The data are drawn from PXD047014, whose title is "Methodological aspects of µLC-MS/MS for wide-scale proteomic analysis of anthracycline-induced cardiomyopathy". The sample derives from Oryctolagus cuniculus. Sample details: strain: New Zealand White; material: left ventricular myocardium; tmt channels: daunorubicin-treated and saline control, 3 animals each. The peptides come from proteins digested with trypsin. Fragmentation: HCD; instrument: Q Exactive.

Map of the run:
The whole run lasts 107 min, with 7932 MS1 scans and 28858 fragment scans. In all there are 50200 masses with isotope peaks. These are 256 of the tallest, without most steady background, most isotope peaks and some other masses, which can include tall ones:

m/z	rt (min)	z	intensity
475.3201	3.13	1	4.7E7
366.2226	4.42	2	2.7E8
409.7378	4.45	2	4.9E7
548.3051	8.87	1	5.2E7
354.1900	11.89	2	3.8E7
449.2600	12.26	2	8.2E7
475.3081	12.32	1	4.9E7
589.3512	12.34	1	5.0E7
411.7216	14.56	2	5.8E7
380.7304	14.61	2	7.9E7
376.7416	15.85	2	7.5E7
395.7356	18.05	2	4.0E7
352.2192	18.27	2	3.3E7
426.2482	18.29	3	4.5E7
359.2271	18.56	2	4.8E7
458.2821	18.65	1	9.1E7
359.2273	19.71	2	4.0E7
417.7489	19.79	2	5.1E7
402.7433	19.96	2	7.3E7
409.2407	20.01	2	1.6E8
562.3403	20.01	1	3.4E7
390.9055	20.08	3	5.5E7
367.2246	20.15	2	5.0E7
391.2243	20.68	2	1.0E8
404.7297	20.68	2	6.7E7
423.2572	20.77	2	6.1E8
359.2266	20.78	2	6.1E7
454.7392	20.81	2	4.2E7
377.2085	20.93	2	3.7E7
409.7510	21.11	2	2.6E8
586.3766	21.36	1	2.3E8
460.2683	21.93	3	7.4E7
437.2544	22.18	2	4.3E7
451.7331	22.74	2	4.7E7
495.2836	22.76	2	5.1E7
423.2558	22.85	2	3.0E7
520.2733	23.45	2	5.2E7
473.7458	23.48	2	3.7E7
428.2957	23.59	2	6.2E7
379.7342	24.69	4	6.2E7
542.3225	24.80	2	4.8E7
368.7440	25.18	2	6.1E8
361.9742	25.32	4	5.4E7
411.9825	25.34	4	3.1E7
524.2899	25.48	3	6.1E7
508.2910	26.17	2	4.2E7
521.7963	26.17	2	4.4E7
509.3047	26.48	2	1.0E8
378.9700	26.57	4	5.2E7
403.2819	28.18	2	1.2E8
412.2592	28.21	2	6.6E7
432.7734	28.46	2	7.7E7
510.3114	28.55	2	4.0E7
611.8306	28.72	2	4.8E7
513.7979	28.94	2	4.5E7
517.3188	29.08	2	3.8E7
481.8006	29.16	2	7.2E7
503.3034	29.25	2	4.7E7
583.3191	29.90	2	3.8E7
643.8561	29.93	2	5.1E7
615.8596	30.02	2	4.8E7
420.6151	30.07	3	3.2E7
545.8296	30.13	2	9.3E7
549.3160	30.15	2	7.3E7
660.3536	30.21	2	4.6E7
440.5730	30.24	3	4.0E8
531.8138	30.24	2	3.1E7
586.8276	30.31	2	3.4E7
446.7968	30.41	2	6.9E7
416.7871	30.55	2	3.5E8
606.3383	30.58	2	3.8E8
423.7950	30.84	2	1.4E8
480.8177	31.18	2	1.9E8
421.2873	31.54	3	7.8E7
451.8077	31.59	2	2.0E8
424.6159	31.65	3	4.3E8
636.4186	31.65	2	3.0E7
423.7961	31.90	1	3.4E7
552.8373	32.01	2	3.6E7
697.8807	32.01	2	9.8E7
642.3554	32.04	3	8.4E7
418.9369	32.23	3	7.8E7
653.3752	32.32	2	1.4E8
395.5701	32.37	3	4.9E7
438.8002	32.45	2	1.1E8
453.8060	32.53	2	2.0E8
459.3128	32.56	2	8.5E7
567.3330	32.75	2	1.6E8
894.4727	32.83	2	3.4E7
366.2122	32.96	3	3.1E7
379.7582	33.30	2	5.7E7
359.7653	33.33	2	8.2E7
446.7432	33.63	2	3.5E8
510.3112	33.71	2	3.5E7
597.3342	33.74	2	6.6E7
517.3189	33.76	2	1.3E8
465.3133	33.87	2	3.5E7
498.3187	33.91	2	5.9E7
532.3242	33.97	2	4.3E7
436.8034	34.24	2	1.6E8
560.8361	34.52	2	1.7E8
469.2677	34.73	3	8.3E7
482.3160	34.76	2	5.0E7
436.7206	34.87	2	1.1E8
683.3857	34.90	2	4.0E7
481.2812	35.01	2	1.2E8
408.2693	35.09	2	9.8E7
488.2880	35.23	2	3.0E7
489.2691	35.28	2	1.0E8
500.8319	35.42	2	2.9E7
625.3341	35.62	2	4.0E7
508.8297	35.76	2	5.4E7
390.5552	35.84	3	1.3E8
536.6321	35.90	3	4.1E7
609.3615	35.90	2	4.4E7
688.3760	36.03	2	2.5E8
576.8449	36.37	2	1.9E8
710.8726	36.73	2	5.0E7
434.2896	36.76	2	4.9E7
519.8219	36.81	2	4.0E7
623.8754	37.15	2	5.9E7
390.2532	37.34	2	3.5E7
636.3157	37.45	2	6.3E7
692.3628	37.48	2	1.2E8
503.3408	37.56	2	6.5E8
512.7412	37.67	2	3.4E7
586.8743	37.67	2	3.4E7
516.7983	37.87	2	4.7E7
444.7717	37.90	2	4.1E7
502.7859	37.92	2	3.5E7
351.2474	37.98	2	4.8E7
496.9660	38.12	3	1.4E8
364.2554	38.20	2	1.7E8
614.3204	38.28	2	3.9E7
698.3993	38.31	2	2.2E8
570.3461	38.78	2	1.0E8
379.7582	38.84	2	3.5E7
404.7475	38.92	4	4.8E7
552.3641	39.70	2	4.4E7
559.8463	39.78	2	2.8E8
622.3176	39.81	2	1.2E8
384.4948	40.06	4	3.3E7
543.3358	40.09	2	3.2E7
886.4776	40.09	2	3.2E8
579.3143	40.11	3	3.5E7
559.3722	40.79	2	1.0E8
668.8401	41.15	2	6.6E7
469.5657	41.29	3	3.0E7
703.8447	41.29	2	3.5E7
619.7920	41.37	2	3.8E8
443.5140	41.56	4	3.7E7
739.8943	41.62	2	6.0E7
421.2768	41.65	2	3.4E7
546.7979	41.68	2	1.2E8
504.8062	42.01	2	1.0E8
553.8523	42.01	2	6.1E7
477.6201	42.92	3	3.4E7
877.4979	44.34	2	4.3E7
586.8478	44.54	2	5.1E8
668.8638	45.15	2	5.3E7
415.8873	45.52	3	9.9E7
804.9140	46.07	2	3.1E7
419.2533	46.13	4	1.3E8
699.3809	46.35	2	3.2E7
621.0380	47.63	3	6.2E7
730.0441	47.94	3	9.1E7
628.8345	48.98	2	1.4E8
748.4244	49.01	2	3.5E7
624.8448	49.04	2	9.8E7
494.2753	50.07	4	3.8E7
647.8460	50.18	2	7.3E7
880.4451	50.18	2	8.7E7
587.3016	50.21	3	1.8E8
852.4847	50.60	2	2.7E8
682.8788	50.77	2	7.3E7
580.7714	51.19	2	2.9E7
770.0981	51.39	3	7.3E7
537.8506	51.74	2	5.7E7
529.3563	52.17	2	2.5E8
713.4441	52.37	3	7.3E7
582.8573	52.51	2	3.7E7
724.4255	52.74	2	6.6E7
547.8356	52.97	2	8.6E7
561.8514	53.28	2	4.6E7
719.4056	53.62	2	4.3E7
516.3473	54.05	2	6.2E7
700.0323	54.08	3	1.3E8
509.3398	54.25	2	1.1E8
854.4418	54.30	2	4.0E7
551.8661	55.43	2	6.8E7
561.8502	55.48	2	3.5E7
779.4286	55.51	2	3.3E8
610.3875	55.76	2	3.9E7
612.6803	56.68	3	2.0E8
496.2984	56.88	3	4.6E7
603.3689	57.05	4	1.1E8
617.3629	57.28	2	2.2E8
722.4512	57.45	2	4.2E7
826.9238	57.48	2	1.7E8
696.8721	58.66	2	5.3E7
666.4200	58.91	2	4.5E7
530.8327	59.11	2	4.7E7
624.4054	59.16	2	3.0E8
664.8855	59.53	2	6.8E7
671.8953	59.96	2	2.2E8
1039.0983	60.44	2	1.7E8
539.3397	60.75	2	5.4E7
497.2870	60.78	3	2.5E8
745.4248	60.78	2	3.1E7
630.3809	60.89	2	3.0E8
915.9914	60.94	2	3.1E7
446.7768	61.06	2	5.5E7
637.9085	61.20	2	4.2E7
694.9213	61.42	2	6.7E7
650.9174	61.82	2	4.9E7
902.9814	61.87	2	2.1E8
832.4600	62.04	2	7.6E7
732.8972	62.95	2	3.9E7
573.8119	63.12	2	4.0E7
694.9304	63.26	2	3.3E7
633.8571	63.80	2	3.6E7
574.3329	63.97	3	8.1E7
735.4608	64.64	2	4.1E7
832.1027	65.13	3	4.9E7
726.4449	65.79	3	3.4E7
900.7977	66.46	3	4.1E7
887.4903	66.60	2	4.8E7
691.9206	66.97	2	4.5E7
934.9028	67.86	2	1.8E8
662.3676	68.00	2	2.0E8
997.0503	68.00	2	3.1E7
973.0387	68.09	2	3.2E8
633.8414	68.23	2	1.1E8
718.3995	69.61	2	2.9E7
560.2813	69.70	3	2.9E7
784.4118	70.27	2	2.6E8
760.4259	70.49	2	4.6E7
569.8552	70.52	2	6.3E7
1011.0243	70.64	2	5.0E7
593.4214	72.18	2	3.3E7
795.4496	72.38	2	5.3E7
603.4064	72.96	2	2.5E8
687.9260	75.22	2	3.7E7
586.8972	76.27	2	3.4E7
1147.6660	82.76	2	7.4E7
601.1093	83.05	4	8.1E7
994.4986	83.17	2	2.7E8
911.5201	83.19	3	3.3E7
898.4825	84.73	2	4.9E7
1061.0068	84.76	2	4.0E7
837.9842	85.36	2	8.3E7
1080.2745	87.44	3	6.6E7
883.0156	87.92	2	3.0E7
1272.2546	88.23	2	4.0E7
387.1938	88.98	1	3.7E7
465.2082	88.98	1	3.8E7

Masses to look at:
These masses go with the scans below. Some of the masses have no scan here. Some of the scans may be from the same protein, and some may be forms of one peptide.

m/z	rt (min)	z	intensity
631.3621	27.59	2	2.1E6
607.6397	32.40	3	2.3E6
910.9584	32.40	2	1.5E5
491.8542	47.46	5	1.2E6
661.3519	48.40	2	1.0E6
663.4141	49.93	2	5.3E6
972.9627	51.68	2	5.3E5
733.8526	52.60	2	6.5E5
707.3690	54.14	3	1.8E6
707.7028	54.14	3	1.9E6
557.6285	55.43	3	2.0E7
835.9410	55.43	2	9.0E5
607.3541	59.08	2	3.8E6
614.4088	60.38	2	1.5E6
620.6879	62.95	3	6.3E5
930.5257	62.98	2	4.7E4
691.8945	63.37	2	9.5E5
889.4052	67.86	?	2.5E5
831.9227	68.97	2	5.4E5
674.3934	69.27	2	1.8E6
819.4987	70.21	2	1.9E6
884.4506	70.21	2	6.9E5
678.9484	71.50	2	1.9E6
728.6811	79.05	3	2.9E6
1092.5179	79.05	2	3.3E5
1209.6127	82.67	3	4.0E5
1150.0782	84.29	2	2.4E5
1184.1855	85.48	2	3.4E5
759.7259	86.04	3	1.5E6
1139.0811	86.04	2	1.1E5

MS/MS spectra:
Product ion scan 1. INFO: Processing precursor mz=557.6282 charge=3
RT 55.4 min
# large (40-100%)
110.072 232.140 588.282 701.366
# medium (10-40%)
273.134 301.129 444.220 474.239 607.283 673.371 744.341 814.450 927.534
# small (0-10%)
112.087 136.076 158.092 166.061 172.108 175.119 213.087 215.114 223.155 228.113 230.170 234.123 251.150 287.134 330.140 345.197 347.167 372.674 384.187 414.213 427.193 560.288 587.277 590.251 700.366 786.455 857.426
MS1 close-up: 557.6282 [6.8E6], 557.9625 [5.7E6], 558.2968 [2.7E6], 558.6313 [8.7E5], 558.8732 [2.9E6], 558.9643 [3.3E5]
Assignments:
* 175.12 = y1
* 232.14 = y2
* 347.17 = y3
* 444.22 = y4
* 607.28 = y5
* 744.34 = y6
* 372.67 = y6^2+
* 857.43 = y7
* 345.20 = b1
* 474.24 = b2
* 588.28 = b3
* 701.37 = b4
* 814.45 = b5
* 927.53 = b6
* 158.09 = y1-17
* 215.11 = y2-17
* 330.14 = y3-17
* 427.19 = y4-17
* 590.25 = y5-17
* 560.29 = a3
* 673.37 = a4
* 786.46 = a5
* 213.09 = internal-PD
* 223.16 = internal-LH-28
* 251.15 = internal-LH
* 273.13 = internal-HY-28
* 301.13 = internal-HY
* 414.21 = internal-LHY
* 110.07 = imm(H)
* 112.09 = imm(R-17)
* 136.08 = imm(Y)
* 230.17 = whole tag
Top hit: [+229.1629]-DENLLLHYPDGR
Assignment confidence: 0.99
Lower-ranked matches: none

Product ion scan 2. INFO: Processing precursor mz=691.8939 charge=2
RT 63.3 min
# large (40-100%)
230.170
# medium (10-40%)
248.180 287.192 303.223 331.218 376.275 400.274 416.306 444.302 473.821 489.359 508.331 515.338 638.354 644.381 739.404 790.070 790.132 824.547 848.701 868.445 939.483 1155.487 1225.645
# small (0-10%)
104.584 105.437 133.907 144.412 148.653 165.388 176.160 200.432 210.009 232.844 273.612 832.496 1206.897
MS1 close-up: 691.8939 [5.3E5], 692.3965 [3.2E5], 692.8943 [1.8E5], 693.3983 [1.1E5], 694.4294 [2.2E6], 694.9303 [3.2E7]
Assignments:
* 376.28 = y1
* 489.36 = y2
* 638.35 = y3
* 739.40 = y4
* 868.45 = y5
* 939.48 = y6
* 331.22 = b1
* 444.30 = b2
* 515.34 = b3
* 644.38 = b4
* 303.22 = a1
* 416.31 = a2
* 230.17 = whole tag
Top hit: [+229.1629]-TLAETC[+45.9877]IK[+229.1629]
Assignment confidence: 0.99
Lower-ranked matches: none

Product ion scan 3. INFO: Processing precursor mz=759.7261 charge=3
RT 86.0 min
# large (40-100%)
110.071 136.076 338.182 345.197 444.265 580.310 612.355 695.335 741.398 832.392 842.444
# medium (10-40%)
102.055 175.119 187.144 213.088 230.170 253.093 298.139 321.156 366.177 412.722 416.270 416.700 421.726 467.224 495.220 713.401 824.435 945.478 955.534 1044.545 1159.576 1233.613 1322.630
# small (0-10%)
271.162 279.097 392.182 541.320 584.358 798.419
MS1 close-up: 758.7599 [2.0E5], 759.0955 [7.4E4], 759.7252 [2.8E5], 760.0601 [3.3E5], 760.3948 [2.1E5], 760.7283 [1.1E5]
Assignments:
* 175.12 = y1
* 338.18 = y2
* 467.22 = y3
* 580.31 = y4
* 695.34 = y5
* 832.39 = y6
* 416.70 = y6^2+
* 945.48 = y7
* 1044.55 = y8
* 1159.58 = y9
* 1322.63 = y10
* 345.20 = b1
* 444.27 = b2
* 541.32 = b3
* 612.36 = b4
* 741.40 = b5
* 842.44 = b6
* 955.53 = b7
* 1233.61 = b9
* 321.16 = y2-17
* 824.44 = b6-18
* 416.27 = a2
* 584.36 = a4
* 713.40 = a5
* 253.09 = internal-HD
* 279.10 = internal-YD
* 298.14 = internal-PAE
* 366.18 = internal-LHD
* 392.18 = internal-LYD
* 495.22 = internal-HDIE
* 102.06 = imm(E)
* 110.07 = imm(H)
* 136.08 = imm(Y)
* 230.17 = whole tag
Top hit: [+229.1629]-DVPAETLYDVLHDIEYR
Assignment confidence: 0.99
Lower-ranked matches: none

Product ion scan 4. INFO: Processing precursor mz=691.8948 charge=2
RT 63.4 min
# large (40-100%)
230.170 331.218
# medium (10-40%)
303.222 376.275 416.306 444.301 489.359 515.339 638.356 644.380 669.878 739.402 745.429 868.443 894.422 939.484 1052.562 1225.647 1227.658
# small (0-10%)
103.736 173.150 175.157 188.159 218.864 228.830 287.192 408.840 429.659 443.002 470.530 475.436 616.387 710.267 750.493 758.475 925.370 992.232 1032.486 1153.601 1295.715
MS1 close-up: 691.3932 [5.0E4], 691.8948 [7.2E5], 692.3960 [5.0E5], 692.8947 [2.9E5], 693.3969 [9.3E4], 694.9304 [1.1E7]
Same precursor as scan 2 and at about the same time. The peaks in common include scan 2's b3, b4, y1, y2, y3, y4, y5 and y6.
Assignments:
* 376.28 = y1
* 489.36 = y2
* 638.36 = y3
* 739.40 = y4
* 868.44 = y5
* 939.48 = y6
* 1052.56 = y7
* 331.22 = b1
* 444.30 = b2
* 515.34 = b3
* 644.38 = b4
* 745.43 = b5
* 894.42 = b6
* 303.22 = a1
* 416.31 = a2
* 616.39 = a4
* 230.17 = whole tag
Top hit: [+229.1629]-TLAETC[+45.9877]IK[+229.1629]
Assignment confidence: 0.99
Lower-ranked matches: none

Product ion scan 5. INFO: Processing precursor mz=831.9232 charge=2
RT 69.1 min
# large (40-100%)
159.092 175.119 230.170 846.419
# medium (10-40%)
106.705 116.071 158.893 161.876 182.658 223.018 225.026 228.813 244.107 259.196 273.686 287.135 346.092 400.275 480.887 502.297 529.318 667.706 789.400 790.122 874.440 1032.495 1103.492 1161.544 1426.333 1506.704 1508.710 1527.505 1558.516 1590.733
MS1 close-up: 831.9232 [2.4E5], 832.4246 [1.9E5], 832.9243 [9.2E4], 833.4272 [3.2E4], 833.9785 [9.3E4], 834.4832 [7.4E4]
Assignments:
* 175.12 = y1
* 502.30 = y4
* 874.44 = y7
* 400.28 = b2
* 529.32 = b3
* 789.40 = b5
* 846.42 = b6
* 1032.50 = b7
* 1161.54 = b8
* 287.14 = y2-17
* 259.20 = a1
* 244.11 = internal-GW
* 159.09 = imm(W)
* 230.17 = whole tag
Top hit: [+229.1629]-GLEMEGWEVVER
Assignment confidence: 0.99
Lower-ranked matches: none

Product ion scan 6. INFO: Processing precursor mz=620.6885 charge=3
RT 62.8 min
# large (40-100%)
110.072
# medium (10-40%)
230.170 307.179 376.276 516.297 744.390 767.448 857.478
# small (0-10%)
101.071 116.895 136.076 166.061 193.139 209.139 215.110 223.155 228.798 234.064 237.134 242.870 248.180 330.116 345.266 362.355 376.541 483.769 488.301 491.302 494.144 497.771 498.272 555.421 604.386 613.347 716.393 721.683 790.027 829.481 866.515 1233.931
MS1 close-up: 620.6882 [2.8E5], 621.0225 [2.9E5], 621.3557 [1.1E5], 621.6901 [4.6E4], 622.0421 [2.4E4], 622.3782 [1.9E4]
Assignments:
* 376.28 = y1
* 491.30 = y2
* 604.39 = y3
* 767.45 = y4
* 866.52 = y5
* 516.30 = b3
* 613.35 = b4
* 744.39 = b5
* 857.48 = b6
* 497.77 = b7^2+
* 488.30 = a3
* 716.39 = a5
* 829.48 = a6
* 209.14 = internal-HV-28
* 237.13 = internal-HV
* 101.07 = imm(Q)
* 110.07 = imm(H)
* 136.08 = imm(Y)
* 230.17 = whole tag
* 498.27 = b7^2+ iso1
Top hit: [+229.1629]-TGQPMIHVYLDK[+229.1629]
Assignment confidence: 0.99
Lower-ranked matches: none

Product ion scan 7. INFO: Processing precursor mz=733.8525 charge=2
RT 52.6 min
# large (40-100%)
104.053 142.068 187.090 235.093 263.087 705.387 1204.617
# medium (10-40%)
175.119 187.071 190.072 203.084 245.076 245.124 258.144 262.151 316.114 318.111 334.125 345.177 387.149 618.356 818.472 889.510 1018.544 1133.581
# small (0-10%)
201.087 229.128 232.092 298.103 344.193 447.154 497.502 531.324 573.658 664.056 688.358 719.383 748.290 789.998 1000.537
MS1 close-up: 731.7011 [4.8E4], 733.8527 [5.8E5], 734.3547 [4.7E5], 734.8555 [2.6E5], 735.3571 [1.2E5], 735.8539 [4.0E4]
Assignments: -
Top hit: unidentified

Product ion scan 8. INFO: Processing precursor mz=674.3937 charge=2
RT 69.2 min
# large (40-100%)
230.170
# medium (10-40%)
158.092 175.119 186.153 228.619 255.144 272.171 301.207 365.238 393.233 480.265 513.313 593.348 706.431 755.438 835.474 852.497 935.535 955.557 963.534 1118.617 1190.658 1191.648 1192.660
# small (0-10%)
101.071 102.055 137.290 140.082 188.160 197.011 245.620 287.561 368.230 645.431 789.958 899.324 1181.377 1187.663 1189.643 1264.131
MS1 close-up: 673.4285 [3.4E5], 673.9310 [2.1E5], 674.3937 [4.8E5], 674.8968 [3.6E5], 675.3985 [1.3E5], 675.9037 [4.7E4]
Assignments:
* 175.12 = y1
* 272.17 = y2
* 513.31 = y4
* 755.44 = y6
* 955.56 = y8
* 393.23 = b1
* 480.27 = b2
* 593.35 = b3
* 706.43 = b4
* 835.47 = b5
* 963.53 = b6
* 158.09 = y1-17
* 255.14 = y2-17
* 368.23 = y3-17
* 365.24 = a1
* 935.54 = a6
* 101.07 = imm(Q)
* 102.06 = imm(E)
* 230.17 = whole tag
Top hit: [+229.1629]-YSILEQLPR
Assignment confidence: 0.99
Lower-ranked matches: none

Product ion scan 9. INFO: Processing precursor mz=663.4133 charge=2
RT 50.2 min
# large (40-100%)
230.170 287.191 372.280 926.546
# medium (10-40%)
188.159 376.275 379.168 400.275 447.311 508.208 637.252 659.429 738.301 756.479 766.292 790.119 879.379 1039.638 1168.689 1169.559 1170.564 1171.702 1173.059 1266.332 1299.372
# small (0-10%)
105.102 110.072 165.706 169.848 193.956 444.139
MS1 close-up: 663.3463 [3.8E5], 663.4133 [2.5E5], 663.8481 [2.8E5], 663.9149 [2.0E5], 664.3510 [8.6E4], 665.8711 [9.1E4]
Assignments: -
Top hit: not identified

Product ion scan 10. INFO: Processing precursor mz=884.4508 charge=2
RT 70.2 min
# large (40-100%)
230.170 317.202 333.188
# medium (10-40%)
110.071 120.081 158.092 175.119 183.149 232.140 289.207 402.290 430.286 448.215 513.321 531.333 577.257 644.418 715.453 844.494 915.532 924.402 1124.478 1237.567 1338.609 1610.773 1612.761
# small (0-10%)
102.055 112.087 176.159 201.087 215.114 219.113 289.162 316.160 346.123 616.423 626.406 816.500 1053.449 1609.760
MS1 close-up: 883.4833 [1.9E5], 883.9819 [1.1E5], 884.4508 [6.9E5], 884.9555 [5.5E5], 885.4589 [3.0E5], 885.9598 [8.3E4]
Assignments:
* 175.12 = y1
* 232.14 = y2
* 333.19 = y3
* 448.22 = y4
* 577.26 = y5
* 924.40 = y8
* 1053.45 = y9
* 1124.48 = y10
* 1237.57 = y11
* 1338.61 = y12
* 317.20 = b1
* 430.29 = b2
* 531.33 = b3
* 644.42 = b4
* 715.45 = b5
* 844.49 = b6
* 915.53 = b7
* 158.09 = y1-17
* 215.11 = y2-17
* 316.16 = y3-17
* 513.32 = b3-18
* 626.41 = b4-18
* 289.21 = a1
* 402.29 = a2
* 616.42 = a4
* 816.50 = a6
* 201.09 = internal-AE
* 219.11 = internal-AF
* 346.12 = internal-EDT
* 102.06 = imm(E)
* 112.09 = imm(R-17)
* 120.08 = imm(F)
* 230.17 = whole tag
Top hit: [+229.1629]-SLTIAEAFEEDTGR
Assignment confidence: 0.99
Lower-ranked matches: none

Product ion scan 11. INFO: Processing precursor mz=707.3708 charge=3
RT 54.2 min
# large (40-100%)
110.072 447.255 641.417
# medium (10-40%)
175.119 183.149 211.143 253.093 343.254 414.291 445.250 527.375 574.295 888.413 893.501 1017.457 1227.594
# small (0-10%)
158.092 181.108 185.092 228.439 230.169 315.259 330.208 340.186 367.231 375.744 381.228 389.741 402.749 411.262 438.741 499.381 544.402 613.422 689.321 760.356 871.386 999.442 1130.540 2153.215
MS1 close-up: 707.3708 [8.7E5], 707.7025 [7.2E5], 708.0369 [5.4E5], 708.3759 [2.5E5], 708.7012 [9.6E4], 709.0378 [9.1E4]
Assignments:
* 175.12 = y1
* 445.25 = y4
* 574.30 = y5
* 689.32 = y6
* 760.36 = y7
* 888.41 = y8
* 1017.46 = y9
* 1130.54 = y10
* 1227.59 = y11
* 343.25 = b1
* 414.29 = b2
* 527.38 = b3
* 641.42 = b4
* 389.74 = b5^2+
* 893.50 = b6
* 447.26 = b6^2+
* 158.09 = y1-17
* 871.39 = y8-17
* 999.44 = y9-18
* 381.23 = b5-17^2+
* 438.74 = b6-17^2+
* 315.26 = a1
* 499.38 = a3
* 613.42 = a4
* 183.15 = internal-PL-28
* 211.14 = internal-PL
* 253.09 = internal-HD
* 340.19 = internal-PLE
* 110.07 = imm(H)
* 230.17 = whole tag
Top hit: [+229.1629]-LAINHDPLEQADEAQAR
Assignment confidence: 0.99
Lower-ranked matches: none

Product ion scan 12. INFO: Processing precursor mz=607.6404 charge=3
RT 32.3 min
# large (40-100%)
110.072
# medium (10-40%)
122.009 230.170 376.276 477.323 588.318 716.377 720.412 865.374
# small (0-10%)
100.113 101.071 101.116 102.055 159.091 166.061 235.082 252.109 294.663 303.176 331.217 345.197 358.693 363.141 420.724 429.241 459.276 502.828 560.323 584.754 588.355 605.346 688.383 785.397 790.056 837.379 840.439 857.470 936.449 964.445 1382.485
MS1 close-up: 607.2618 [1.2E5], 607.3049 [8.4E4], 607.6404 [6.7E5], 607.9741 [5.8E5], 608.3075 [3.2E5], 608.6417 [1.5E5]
Assignments:
* 376.28 = y1
* 477.32 = y2
* 720.41 = y4
* 857.47 = y5
* 429.24 = y5^2+
* 331.22 = b1
* 459.28 = b2
* 588.32 = b3
* 716.38 = b4
* 865.37 = b5
* 964.45 = b6
* 588.36 = y3-18
* 840.44 = y5-17
* 420.72 = y5-17^2+
* 560.32 = a3
* 688.38 = a4
* 837.38 = a5
* 936.45 = a6
* 252.11 = internal-HN
* 101.07 = imm(Q)
* 102.06 = imm(E)
* 110.07 = imm(H)
* 230.17 = whole tag
Top hit: [+229.1629]-TQEQC[+45.9877]VHNETK[+229.1629]
Assignment confidence: 0.99
Lower-ranked matches: none

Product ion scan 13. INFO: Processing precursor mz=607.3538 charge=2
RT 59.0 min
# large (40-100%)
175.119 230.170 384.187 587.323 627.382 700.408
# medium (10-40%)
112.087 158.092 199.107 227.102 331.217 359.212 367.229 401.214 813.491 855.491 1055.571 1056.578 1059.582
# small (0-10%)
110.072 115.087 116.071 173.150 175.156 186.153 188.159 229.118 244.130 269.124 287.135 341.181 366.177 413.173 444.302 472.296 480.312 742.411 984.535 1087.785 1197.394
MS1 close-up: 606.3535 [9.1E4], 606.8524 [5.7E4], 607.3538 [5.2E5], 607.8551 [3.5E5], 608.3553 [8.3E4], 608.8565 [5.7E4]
Assignments:
* 175.12 = y1
* 401.21 = y3
* 627.38 = y5
* 742.41 = y6
* 855.49 = y7
* 359.21 = b1
* 472.30 = b2
* 587.32 = b3
* 700.41 = b4
* 813.49 = b5
* 158.09 = y1-17
* 287.14 = y2-17
* 384.19 = y3-17
* 331.22 = a1
* 444.30 = a2
* 199.11 = internal-PE-28
* 227.10 = internal-PE
* 229.12 = internal-ID
* 112.09 = imm(R-17)
* 230.17 = whole tag
Top hit: [+229.1629]-EIDILPER
Assignment confidence: 0.99
Lower-ranked matches: none

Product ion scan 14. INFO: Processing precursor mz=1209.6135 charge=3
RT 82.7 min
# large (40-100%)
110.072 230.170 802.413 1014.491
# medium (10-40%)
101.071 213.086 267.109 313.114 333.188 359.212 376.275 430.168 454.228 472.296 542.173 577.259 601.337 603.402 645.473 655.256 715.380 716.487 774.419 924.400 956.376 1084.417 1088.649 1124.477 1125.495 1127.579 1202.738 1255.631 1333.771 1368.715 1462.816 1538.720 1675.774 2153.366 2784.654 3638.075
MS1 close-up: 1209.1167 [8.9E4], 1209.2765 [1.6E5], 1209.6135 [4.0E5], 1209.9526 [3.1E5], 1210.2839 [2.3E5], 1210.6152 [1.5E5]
Assignments:
* 333.19 = y3
* 577.26 = y5
* 924.40 = y8
* 1124.48 = y10
* 1538.72 = y14
* 1675.77 = y15
* 359.21 = b1
* 472.30 = b2
* 601.34 = b3
* 715.38 = b4
* 802.41 = b5
* 1014.49 = b7
* 1127.58 = b8
* 1255.63 = b9
* 1368.72 = b10
* 774.42 = a5
* 213.09 = internal-PD
* 454.23 = internal-PDIQ
* 101.07 = imm(Q)
* 110.07 = imm(H)
* 230.17 = whole tag
Top hit: [+229.1629]-ELENSPDIQIVQAGNLHSLTIAEAFEEDTGR as its M+1 isotope
Assignment confidence: 0.95
Lower-ranked matches: none

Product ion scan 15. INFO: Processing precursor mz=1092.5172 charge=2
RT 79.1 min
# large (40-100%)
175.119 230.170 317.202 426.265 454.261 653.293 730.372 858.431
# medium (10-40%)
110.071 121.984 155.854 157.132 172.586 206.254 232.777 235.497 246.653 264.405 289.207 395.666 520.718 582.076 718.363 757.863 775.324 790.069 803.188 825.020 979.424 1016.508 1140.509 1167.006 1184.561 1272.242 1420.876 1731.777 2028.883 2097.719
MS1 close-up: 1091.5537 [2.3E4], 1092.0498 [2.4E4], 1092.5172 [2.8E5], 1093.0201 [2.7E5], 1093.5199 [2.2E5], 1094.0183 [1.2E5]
Assignments:
* 175.12 = y1
* 653.29 = y5
* 317.20 = b1
* 454.26 = b2
* 730.37 = b4
* 858.43 = b5
* 1184.56 = b8-18
* 757.86 = b11-17^2+
* 289.21 = a1
* 426.27 = a2
* 110.07 = imm(H)
* 230.17 = whole tag
Top hit: [+229.1629]-SHFEQWGTLTDC[+45.9877]VVMR
Assignment confidence: 0.90
Lower-ranked matches: none

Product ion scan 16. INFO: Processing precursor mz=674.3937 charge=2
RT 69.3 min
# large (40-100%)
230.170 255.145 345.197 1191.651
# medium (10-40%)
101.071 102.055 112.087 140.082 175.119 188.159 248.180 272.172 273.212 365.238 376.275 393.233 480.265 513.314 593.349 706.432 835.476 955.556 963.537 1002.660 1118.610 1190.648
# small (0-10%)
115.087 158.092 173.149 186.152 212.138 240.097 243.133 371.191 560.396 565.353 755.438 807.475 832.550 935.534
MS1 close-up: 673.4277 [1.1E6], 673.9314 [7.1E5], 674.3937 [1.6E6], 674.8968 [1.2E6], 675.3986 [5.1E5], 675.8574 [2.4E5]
The same precursor as scan 8 and at about the same time. The peaks in common include that scan's b4, b5, b6, y1, y2, y4, y6 and y8.
Assignments:
* 175.12 = y1
* 272.17 = y2
* 513.31 = y4
* 755.44 = y6
* 955.56 = y8
* 393.23 = b1
* 480.27 = b2
* 593.35 = b3
* 706.43 = b4
* 835.48 = b5
* 963.54 = b6
* 158.09 = y1-17
* 255.15 = y2-17
* 365.24 = a1
* 565.35 = a3
* 935.53 = a6
* 243.13 = internal-LE
* 371.19 = internal-LEQ
* 101.07 = imm(Q)
* 102.06 = imm(E)
* 112.09 = imm(R-17)
* 230.17 = whole tag
Top hit: [+229.1629]-YSILEQLPR
Assignment confidence: 0.99
Lower-ranked matches: none

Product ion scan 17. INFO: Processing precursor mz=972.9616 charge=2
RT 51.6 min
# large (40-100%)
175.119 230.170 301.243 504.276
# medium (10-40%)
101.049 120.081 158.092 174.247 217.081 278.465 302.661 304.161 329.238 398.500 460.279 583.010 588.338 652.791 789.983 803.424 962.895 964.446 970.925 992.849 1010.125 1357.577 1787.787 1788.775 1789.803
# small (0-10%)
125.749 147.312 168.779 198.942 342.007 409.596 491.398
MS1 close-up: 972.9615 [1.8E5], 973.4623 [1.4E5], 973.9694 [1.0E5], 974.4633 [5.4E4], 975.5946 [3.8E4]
Assignments:
* 175.12 = y1
* 304.16 = y2
* 504.28 = y4
* 1357.58 = y12
* 329.24 = b1
* 460.28 = b2
* 588.34 = b3
* 158.09 = y1-17
* 301.24 = a1
* 964.45 = prec-17^2+
* 217.08 = internal-SE
* 120.08 = imm(F)
* 230.17 = whole tag
Top hit: [+229.1629]-VMQENSSSFSDLSER
Assignment confidence: 0.90
Lower-ranked matches: none

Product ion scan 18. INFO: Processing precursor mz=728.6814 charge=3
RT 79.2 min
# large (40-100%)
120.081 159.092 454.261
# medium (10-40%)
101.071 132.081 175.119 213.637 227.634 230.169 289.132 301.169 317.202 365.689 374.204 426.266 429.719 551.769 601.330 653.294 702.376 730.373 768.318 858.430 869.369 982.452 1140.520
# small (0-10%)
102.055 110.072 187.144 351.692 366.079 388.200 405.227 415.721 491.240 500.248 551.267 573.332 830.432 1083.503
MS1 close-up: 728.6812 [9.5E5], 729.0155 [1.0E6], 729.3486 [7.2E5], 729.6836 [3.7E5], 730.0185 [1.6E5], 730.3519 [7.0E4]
The same neutral mass as scan 15, at another charge and at about the same time. The peaks in common include that scan's b1, b2, b4, b5, y1 and y5.
Assignments:
* 175.12 = y1
* 405.23 = y3
* 653.29 = y5
* 768.32 = y6
* 869.37 = y7
* 982.45 = y8
* 1083.50 = y9
* 1140.52 = y10
* 317.20 = b1
* 454.26 = b2
* 227.63 = b2^2+
* 601.33 = b3
* 301.17 = b3^2+
* 730.37 = b4
* 365.69 = b4^2+
* 858.43 = b5
* 429.72 = b5^2+
* 551.27 = b7^2+
* 289.13 = y2-17
* 388.20 = y3-17
* 426.27 = a2
* 573.33 = a3
* 702.38 = a4
* 830.43 = a5
* 366.08 = internal-TDC[+45.9877]
* 101.07 = imm(Q)
* 102.06 = imm(E)
* 110.07 = imm(H)
* 120.08 = imm(F)
* 159.09 = imm(W)
* 230.17 = whole tag
* 551.77 = b7^2+ iso1
Top hit: [+229.1629]-SHFEQWGTLTDC[+45.9877]VVMR
Assignment confidence: 0.99
Lower-ranked matches: none

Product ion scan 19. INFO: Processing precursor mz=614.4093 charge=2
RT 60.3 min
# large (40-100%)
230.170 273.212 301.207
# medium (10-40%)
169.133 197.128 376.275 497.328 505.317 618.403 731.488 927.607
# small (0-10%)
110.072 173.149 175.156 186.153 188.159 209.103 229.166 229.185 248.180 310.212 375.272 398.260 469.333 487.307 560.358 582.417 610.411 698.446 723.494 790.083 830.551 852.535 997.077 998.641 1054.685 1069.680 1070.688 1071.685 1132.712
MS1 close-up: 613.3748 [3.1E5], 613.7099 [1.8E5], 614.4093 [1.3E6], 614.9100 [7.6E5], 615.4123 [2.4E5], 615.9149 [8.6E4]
Assignments:
* 376.28 = y1
* 505.32 = y2
* 618.40 = y3
* 731.49 = y4
* 830.55 = y5
* 927.61 = y6
* 301.21 = b1
* 398.26 = b2
* 497.33 = b3
* 610.41 = b4
* 723.49 = b5
* 852.54 = b6
* 487.31 = y2-18
* 273.21 = a1
* 469.33 = a3
* 582.42 = a4
* 169.13 = internal-PV-28
* 197.13 = internal-PV
* 310.21 = internal-PVI
* 230.17 = whole tag
Top hit: [+229.1629]-APVILEK[+229.1629]
Assignment confidence: 0.99
Lower-ranked matches: none

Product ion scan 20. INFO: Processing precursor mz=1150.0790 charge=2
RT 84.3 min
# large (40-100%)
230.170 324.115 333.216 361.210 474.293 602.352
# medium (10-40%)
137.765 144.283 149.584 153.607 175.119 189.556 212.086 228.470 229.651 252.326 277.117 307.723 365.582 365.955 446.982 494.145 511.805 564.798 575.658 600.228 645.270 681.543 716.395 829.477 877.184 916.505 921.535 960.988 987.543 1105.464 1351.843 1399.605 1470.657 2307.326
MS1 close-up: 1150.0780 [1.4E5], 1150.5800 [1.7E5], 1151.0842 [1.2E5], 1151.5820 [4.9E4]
Assignments:
* 175.12 = y1
* 324.12 = y2
* 600.23 = y4
* 1470.66 = y13
* 361.21 = b1
* 474.29 = b2
* 602.35 = b3
* 716.40 = b4
* 829.48 = b5
* 916.51 = b6
* 987.54 = b7
* 333.22 = a1
* 277.12 = internal-FE
* 230.17 = whole tag
Top hit: [+229.1629]-MLQNLSASEGQLVVFEC[+45.9877]R
Assignment confidence: 0.99
Lower-ranked matches: none

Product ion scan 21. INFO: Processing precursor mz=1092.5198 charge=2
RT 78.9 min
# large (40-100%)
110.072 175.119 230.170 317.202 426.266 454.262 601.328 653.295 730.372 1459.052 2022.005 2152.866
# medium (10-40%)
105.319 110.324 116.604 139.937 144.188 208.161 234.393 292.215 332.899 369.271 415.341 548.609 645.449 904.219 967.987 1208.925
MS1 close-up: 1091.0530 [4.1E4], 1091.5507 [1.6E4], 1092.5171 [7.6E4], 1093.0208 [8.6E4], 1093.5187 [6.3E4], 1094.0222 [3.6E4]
The same neutral mass as scan 18, in a different charge state and at about the same time. Shared peaks include that scan's b1, b2, b3, b4, y1 and y5.
Assignments:
* 175.12 = y1
* 653.30 = y5
* 317.20 = b1
* 454.26 = b2
* 601.33 = b3
* 730.37 = b4
* 426.27 = a2
* 110.07 = imm(H)
* 230.17 = whole tag
Top hit: [+229.1629]-SHFEQWGTLTDC[+45.9877]VVMR
Assignment confidence: 0.90
Lower-ranked matches: none

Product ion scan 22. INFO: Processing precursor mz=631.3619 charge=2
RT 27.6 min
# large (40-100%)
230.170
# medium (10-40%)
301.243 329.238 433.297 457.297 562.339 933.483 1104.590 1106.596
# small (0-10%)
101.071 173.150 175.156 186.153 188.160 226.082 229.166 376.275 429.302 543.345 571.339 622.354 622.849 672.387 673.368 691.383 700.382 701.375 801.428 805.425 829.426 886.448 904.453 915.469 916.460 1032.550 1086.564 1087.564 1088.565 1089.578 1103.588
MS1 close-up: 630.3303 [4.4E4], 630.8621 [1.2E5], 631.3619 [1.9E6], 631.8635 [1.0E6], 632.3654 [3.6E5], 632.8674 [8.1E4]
Assignments:
* 376.28 = y1
* 433.30 = y2
* 562.34 = y3
* 691.38 = y4
* 805.43 = y5
* 933.48 = y6
* 329.24 = b1
* 457.30 = b2
* 571.34 = b3
* 700.38 = b4
* 829.43 = b5
* 886.45 = b6
* 673.37 = y4-18
* 915.47 = y6-18
* 916.46 = y6-17
* 301.24 = a1
* 429.30 = a2
* 543.35 = a3
* 672.39 = a4
* 801.43 = a5
* 622.35 = prec-18^2+
* 622.85 = prec-17^2+
* 101.07 = imm(Q)
* 230.17 = whole tag
Top hit: [+229.1629]-VQNEEGK[+229.1629]
Assignment confidence: 0.99
Lower-ranked matches: none

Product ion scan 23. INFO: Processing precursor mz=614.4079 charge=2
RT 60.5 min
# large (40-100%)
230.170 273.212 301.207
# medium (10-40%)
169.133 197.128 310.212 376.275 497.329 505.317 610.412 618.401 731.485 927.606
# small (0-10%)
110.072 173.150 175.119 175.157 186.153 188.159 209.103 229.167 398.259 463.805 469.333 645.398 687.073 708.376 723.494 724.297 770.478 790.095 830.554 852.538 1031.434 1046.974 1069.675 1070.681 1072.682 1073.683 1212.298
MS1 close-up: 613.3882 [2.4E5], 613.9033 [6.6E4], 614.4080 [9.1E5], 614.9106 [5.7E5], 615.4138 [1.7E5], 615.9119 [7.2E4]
Same precursor as scan 19 and at about the same time. Shared peaks include scan 19's b5, b6, y1, y2, y3, y4, y5 and y6.
Assignments:
* 376.28 = y1
* 505.32 = y2
* 618.40 = y3
* 731.49 = y4
* 830.55 = y5
* 927.61 = y6
* 301.21 = b1
* 398.26 = b2
* 497.33 = b3
* 610.41 = b4
* 723.49 = b5
* 852.54 = b6
* 273.21 = a1
* 469.33 = a3
* 169.13 = internal-PV-28
* 197.13 = internal-PV
* 310.21 = internal-PVI
* 230.17 = whole tag
Top hit: [+229.1629]-APVILEK[+229.1629]
Assignment confidence: 0.99
Lower-ranked matches: none

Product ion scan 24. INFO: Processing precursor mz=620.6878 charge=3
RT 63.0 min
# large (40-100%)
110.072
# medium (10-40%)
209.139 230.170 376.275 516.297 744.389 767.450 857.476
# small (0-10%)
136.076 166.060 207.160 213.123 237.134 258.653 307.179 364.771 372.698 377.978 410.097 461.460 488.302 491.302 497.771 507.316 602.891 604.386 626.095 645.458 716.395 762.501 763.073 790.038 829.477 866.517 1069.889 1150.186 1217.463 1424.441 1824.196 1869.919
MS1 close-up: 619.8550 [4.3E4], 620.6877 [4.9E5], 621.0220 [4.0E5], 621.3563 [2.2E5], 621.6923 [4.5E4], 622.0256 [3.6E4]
Same precursor as scan 6 and at about the same time. Recurring here: that scan's b5, b6, b7^2+, y1, y2, y3, y4 and y5.
Assignments:
* 376.28 = y1
* 491.30 = y2
* 604.39 = y3
* 767.45 = y4
* 866.52 = y5
* 516.30 = b3
* 744.39 = b5
* 857.48 = b6
* 497.77 = b7^2+
* 488.30 = a3
* 716.40 = a5
* 829.48 = a6
* 209.14 = internal-HV-28
* 237.13 = internal-HV
* 110.07 = imm(H)
* 136.08 = imm(Y)
* 230.17 = whole tag
Top hit: [+229.1629]-TGQPMIHVYLDK[+229.1629]
Assignment confidence: 0.99
Lower-ranked matches: none

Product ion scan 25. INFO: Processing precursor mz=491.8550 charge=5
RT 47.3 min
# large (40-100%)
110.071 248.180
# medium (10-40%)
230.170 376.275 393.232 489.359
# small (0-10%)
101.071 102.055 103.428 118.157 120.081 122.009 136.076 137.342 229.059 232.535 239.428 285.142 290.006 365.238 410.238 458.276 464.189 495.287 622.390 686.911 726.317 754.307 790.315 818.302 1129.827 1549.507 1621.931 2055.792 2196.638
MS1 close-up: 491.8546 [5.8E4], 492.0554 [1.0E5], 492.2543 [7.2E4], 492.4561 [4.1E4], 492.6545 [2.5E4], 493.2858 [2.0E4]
Assignments: -
Top hit: unknown

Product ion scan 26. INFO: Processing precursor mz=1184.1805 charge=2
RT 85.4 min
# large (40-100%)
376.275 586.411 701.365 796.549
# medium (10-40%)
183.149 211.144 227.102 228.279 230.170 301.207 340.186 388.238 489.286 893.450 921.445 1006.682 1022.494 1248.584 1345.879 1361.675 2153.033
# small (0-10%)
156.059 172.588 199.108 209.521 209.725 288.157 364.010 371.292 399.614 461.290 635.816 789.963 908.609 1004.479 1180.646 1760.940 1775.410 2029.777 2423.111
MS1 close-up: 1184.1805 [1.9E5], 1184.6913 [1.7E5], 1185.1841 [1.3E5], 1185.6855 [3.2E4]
Assignments:
* 376.28 = y1
* 586.41 = y3
* 796.55 = y5
* 1006.68 = y7
* 301.21 = b1
* 388.24 = b2
* 489.29 = b3
* 701.37 = b5
* 921.45 = b7
* 1022.49 = b8
* 1248.58 = b10
* 1361.68 = b11
* 1004.48 = b8-18
* 461.29 = a3
* 893.45 = a7
* 183.15 = internal-LP-28
* 199.11 = internal-TP
* 211.14 = internal-LP
* 227.10 = internal-PE
* 340.19 = internal-PEL
* 230.17 = whole tag
Top hit: [+229.1629]-ASTPDGYTPELPLPLPIK[+229.1629]
Assignment confidence: 0.99
Lower-ranked matches: none

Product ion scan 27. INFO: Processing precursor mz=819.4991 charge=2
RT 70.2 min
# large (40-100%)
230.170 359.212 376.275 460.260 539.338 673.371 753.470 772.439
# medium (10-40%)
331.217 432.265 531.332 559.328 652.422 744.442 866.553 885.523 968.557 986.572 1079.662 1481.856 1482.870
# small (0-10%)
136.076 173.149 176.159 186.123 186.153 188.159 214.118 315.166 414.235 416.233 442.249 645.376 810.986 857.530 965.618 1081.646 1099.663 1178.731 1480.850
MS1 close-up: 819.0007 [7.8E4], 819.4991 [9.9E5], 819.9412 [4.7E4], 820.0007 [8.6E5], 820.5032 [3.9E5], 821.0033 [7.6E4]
Assignments:
* 376.28 = y1
* 539.34 = y2
* 652.42 = y3
* 753.47 = y4
* 866.55 = y5
* 965.62 = y6
* 1079.66 = y7
* 1178.73 = y8
* 359.21 = b1
* 460.26 = b2
* 559.33 = b3
* 673.37 = b4
* 772.44 = b5
* 885.52 = b6
* 986.57 = b7
* 1099.66 = b8
* 442.25 = b2-18
* 968.56 = b7-18
* 1081.65 = b8-18
* 331.22 = a1
* 432.27 = a2
* 531.33 = a3
* 645.38 = a4
* 744.44 = a5
* 857.53 = a6
* 810.99 = prec-17^2+
* 186.12 = internal-VN-28
* 214.12 = internal-VN
* 315.17 = internal-TVN
* 414.24 = internal-TVNV
* 136.08 = imm(Y)
* 230.17 = whole tag
Top hit: [+229.1629]-ETVNVITLYK[+229.1629]
Assignment confidence: 0.99
Lower-ranked matches: none

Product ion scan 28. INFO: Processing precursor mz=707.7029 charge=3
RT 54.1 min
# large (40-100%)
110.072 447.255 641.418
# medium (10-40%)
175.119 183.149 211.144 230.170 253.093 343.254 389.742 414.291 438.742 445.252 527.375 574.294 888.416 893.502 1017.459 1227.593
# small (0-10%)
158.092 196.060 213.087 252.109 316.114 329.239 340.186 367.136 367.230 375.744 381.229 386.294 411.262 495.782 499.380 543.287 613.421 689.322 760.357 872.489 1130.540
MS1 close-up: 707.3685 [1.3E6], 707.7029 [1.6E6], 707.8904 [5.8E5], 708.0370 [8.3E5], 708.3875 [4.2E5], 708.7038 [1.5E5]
Assignments:
* 175.12 = y1
* 445.25 = y4
* 574.29 = y5
* 689.32 = y6
* 760.36 = y7
* 888.42 = y8
* 1017.46 = y9
* 1130.54 = y10
* 1227.59 = y11
* 343.25 = b1
* 414.29 = b2
* 527.38 = b3
* 641.42 = b4
* 389.74 = b5^2+
* 893.50 = b6
* 447.26 = b6^2+
* 495.78 = b7^2+
* 158.09 = y1-17
* 381.23 = b5-17^2+
* 438.74 = b6-17^2+
* 386.29 = a2
* 499.38 = a3
* 613.42 = a4
* 183.15 = internal-PL-28
* 211.14 = internal-PL
* 213.09 = internal-DP
* 252.11 = internal-NH
* 253.09 = internal-HD
* 316.11 = internal-ADE
* 340.19 = internal-PLE
* 367.14 = internal-NHD
* 110.07 = imm(H)
* 230.17 = whole tag
Top hit: [+229.1629]-LAINHDPLEQADEAQAR as its M+1 isotope
Assignment confidence: 0.99
Lower-ranked matches: none

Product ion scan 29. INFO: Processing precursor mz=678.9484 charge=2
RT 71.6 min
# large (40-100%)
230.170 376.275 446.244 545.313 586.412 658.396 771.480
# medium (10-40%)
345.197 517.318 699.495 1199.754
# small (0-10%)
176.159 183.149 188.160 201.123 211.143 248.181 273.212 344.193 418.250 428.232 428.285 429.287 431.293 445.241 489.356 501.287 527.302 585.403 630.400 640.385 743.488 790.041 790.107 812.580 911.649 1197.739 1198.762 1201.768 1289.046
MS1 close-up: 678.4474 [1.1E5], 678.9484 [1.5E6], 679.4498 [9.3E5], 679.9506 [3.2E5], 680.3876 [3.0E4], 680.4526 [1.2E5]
Assignments:
* 376.28 = y1
* 489.36 = y2
* 586.41 = y3
* 699.50 = y4
* 812.58 = y5
* 911.65 = y6
* 345.20 = b1
* 446.24 = b2
* 545.31 = b3
* 658.40 = b4
* 771.48 = b5
* 428.23 = b2-18
* 527.30 = b3-18
* 640.39 = b4-18
* 418.25 = a2
* 517.32 = a3
* 630.40 = a4
* 743.49 = a5
* 183.15 = internal-LP-28
* 201.12 = internal-TV
* 211.14 = internal-LP
* 230.17 = whole tag
Top hit: [+229.1629]-DTVILPIK[+229.1629]
Assignment confidence: 0.99
Lower-ranked matches: none

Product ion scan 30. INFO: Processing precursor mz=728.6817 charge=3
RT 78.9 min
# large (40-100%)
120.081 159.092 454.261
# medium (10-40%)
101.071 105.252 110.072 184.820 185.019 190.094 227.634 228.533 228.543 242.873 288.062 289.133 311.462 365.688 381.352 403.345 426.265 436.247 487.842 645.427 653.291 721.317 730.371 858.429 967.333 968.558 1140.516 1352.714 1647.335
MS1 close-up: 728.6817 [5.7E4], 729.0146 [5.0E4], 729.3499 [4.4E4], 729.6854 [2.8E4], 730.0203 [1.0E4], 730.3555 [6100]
Same precursor as scan 18 and at about the same time. The peaks in common include scan 18's b2, b2^2+, b4, b4^2+, b5, y5 and y10.
Assignments:
* 653.29 = y5
* 1140.52 = y10
* 454.26 = b2
* 227.63 = b2^2+
* 730.37 = b4
* 365.69 = b4^2+
* 858.43 = b5
* 289.13 = y2-17
* 436.25 = b2-18
* 426.27 = a2
* 101.07 = imm(Q)
* 110.07 = imm(H)
* 120.08 = imm(F)
* 159.09 = imm(W)
Top hit: [+229.1629]-SHFEQWGTLTDC[+45.9877]VVMR
Assignment confidence: 0.90
Lower-ranked matches: none

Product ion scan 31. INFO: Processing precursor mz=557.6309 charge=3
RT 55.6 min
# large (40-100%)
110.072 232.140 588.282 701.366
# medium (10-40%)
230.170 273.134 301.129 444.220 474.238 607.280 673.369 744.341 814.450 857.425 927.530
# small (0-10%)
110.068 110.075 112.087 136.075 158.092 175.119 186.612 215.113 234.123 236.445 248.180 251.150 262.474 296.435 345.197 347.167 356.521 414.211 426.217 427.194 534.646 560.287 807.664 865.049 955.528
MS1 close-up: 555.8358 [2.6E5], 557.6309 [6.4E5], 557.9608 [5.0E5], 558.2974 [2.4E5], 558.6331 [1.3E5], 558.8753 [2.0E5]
The same precursor as scan 1 and at about the same time. Recurring here: that scan's b6, y1, y2, y3, y4, y5, y6 and y7.
Assignments:
* 175.12 = y1
* 232.14 = y2
* 347.17 = y3
* 444.22 = y4
* 607.28 = y5
* 744.34 = y6
* 857.43 = y7
* 345.20 = b1
* 474.24 = b2
* 588.28 = b3
* 701.37 = b4
* 814.45 = b5
* 927.53 = b6
* 158.09 = y1-17
* 215.11 = y2-17
* 427.19 = y4-17
* 560.29 = a3
* 673.37 = a4
* 251.15 = internal-LH
* 273.13 = internal-HY-28
* 301.13 = internal-HY
* 414.21 = internal-LHY
* 110.07 = imm(H)
* 112.09 = imm(R-17)
* 136.08 = imm(Y)
* 230.17 = whole tag
Top hit: [+229.1629]-DENLLLHYPDGR
Assignment confidence: 0.99
Lower-ranked matches: none

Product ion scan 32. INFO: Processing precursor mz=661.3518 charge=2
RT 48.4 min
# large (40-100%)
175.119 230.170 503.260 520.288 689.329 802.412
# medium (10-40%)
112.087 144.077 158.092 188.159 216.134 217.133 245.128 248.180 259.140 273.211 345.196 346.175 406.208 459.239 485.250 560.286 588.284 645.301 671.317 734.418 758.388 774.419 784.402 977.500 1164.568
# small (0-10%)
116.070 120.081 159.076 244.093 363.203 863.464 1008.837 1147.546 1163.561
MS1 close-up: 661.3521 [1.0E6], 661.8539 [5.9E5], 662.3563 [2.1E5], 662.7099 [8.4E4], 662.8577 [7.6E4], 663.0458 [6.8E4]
Assignments:
* 175.12 = y1
* 520.29 = y4
* 734.42 = y6
* 863.46 = y7
* 977.50 = y8
* 345.20 = b1
* 459.24 = b2
* 588.28 = b3
* 689.33 = b4
* 802.41 = b5
* 158.09 = y1-17
* 259.14 = y2-17
* 406.21 = y3-17
* 503.26 = y4-17
* 671.32 = b4-18
* 784.40 = b5-18
* 560.29 = a3
* 774.42 = a5
* 217.13 = internal-PF-28
* 244.09 = internal-NE
* 245.13 = internal-PF
* 346.18 = internal-PFT
* 112.09 = imm(R-17)
* 120.08 = imm(F)
* 230.17 = whole tag
Top hit: [+229.1629]-DNETIPFTR
Assignment confidence: 0.99
Lower-ranked matches: none

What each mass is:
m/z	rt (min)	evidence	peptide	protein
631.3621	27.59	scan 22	[+229.1629]-VQNEEGK[+229.1629]	Activator of HSP90 ATPase activity 1 (G1SFE9)
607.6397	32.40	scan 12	[+229.1629]-TQEQC[+45.9877]VHNETK[+229.1629]	OPA1
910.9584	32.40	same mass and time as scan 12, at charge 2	[+229.1629]-TQEQC[+45.9877]VHNETK[+229.1629]	OPA1
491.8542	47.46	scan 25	no label	-
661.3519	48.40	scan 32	[+229.1629]-DNETIPFTR	MYPN
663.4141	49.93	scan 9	no label	-
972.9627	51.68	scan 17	[+229.1629]-VMQENSSSFSDLSER	MYPN
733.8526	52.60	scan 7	no label	-
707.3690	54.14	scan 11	[+229.1629]-LAINHDPLEQADEAQAR	MYPN
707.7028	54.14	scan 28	[+229.1629]-LAINHDPLEQADEAQAR as its M+1 isotope	MYPN
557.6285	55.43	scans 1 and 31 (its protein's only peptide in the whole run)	[+229.1629]-DENLLLHYPDGR	SRL (rests on one peptide)
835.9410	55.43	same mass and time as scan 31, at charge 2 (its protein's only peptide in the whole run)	[+229.1629]-DENLLLHYPDGR	SRL (rests on one peptide)
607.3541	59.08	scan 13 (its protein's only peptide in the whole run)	[+229.1629]-EIDILPER	PDK4 (rests on one peptide)
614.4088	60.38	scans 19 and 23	[+229.1629]-APVILEK[+229.1629]	MYPN
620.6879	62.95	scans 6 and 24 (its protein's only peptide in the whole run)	[+229.1629]-TGQPMIHVYLDK[+229.1629]	RNA-binding protein EWS (A0A5F9C597) (rests on one peptide)
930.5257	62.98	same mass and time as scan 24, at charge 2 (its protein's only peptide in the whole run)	[+229.1629]-TGQPMIHVYLDK[+229.1629]	RNA-binding protein EWS (A0A5F9C597) (rests on one peptide)
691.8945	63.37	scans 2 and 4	[+229.1629]-TLAETC[+45.9877]IK[+229.1629]	DSC2
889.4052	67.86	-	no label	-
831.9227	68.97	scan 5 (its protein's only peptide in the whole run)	[+229.1629]-GLEMEGWEVVER	DNAJC11 (rests on one peptide)
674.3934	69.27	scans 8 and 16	[+229.1629]-YSILEQLPR	DSC2
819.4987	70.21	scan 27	[+229.1629]-ETVNVITLYK[+229.1629]	TSG101
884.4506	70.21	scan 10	[+229.1629]-SLTIAEAFEEDTGR	MYPN
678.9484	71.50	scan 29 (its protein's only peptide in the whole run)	[+229.1629]-DTVILPIK[+229.1629]	ATAD1 (rests on one peptide)
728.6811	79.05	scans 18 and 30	[+229.1629]-SHFEQWGTLTDC[+45.9877]VVMR	HNRNPA1
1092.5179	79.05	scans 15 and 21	[+229.1629]-SHFEQWGTLTDC[+45.9877]VVMR	HNRNPA1
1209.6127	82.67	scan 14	[+229.1629]-ELENSPDIQIVQAGNLHSLTIAEAFEEDTGR as its M+1 isotope	MYPN
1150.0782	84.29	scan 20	[+229.1629]-MLQNLSASEGQLVVFEC[+45.9877]R	MYPN
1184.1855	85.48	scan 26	[+229.1629]-ASTPDGYTPELPLPLPIK[+229.1629]	DSC2
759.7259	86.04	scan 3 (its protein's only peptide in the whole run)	[+229.1629]-DVPAETLYDVLHDIEYR	STARD10 (rests on one peptide)
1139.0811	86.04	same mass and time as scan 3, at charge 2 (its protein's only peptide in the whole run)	[+229.1629]-DVPAETLYDVLHDIEYR	STARD10 (rests on one peptide)

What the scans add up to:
- Scans 2, 4, 8, 16 and 26: 3 peptides of Desmocollin 2 (DSC2, A0A5F9CZD8). These scans cover residues 215-232, 282-290 and 892-899 of its 900 residues.
- Scans 10, 11, 14, 17, 19, 20, 23, 28 and 32: 7 peptides of Myopalladin (MYPN, G1SY79). These scans cover residues 143-159, 253-267, 370-400, 502-519, 1232-1238 and 1269-1277 of its 1381 residues.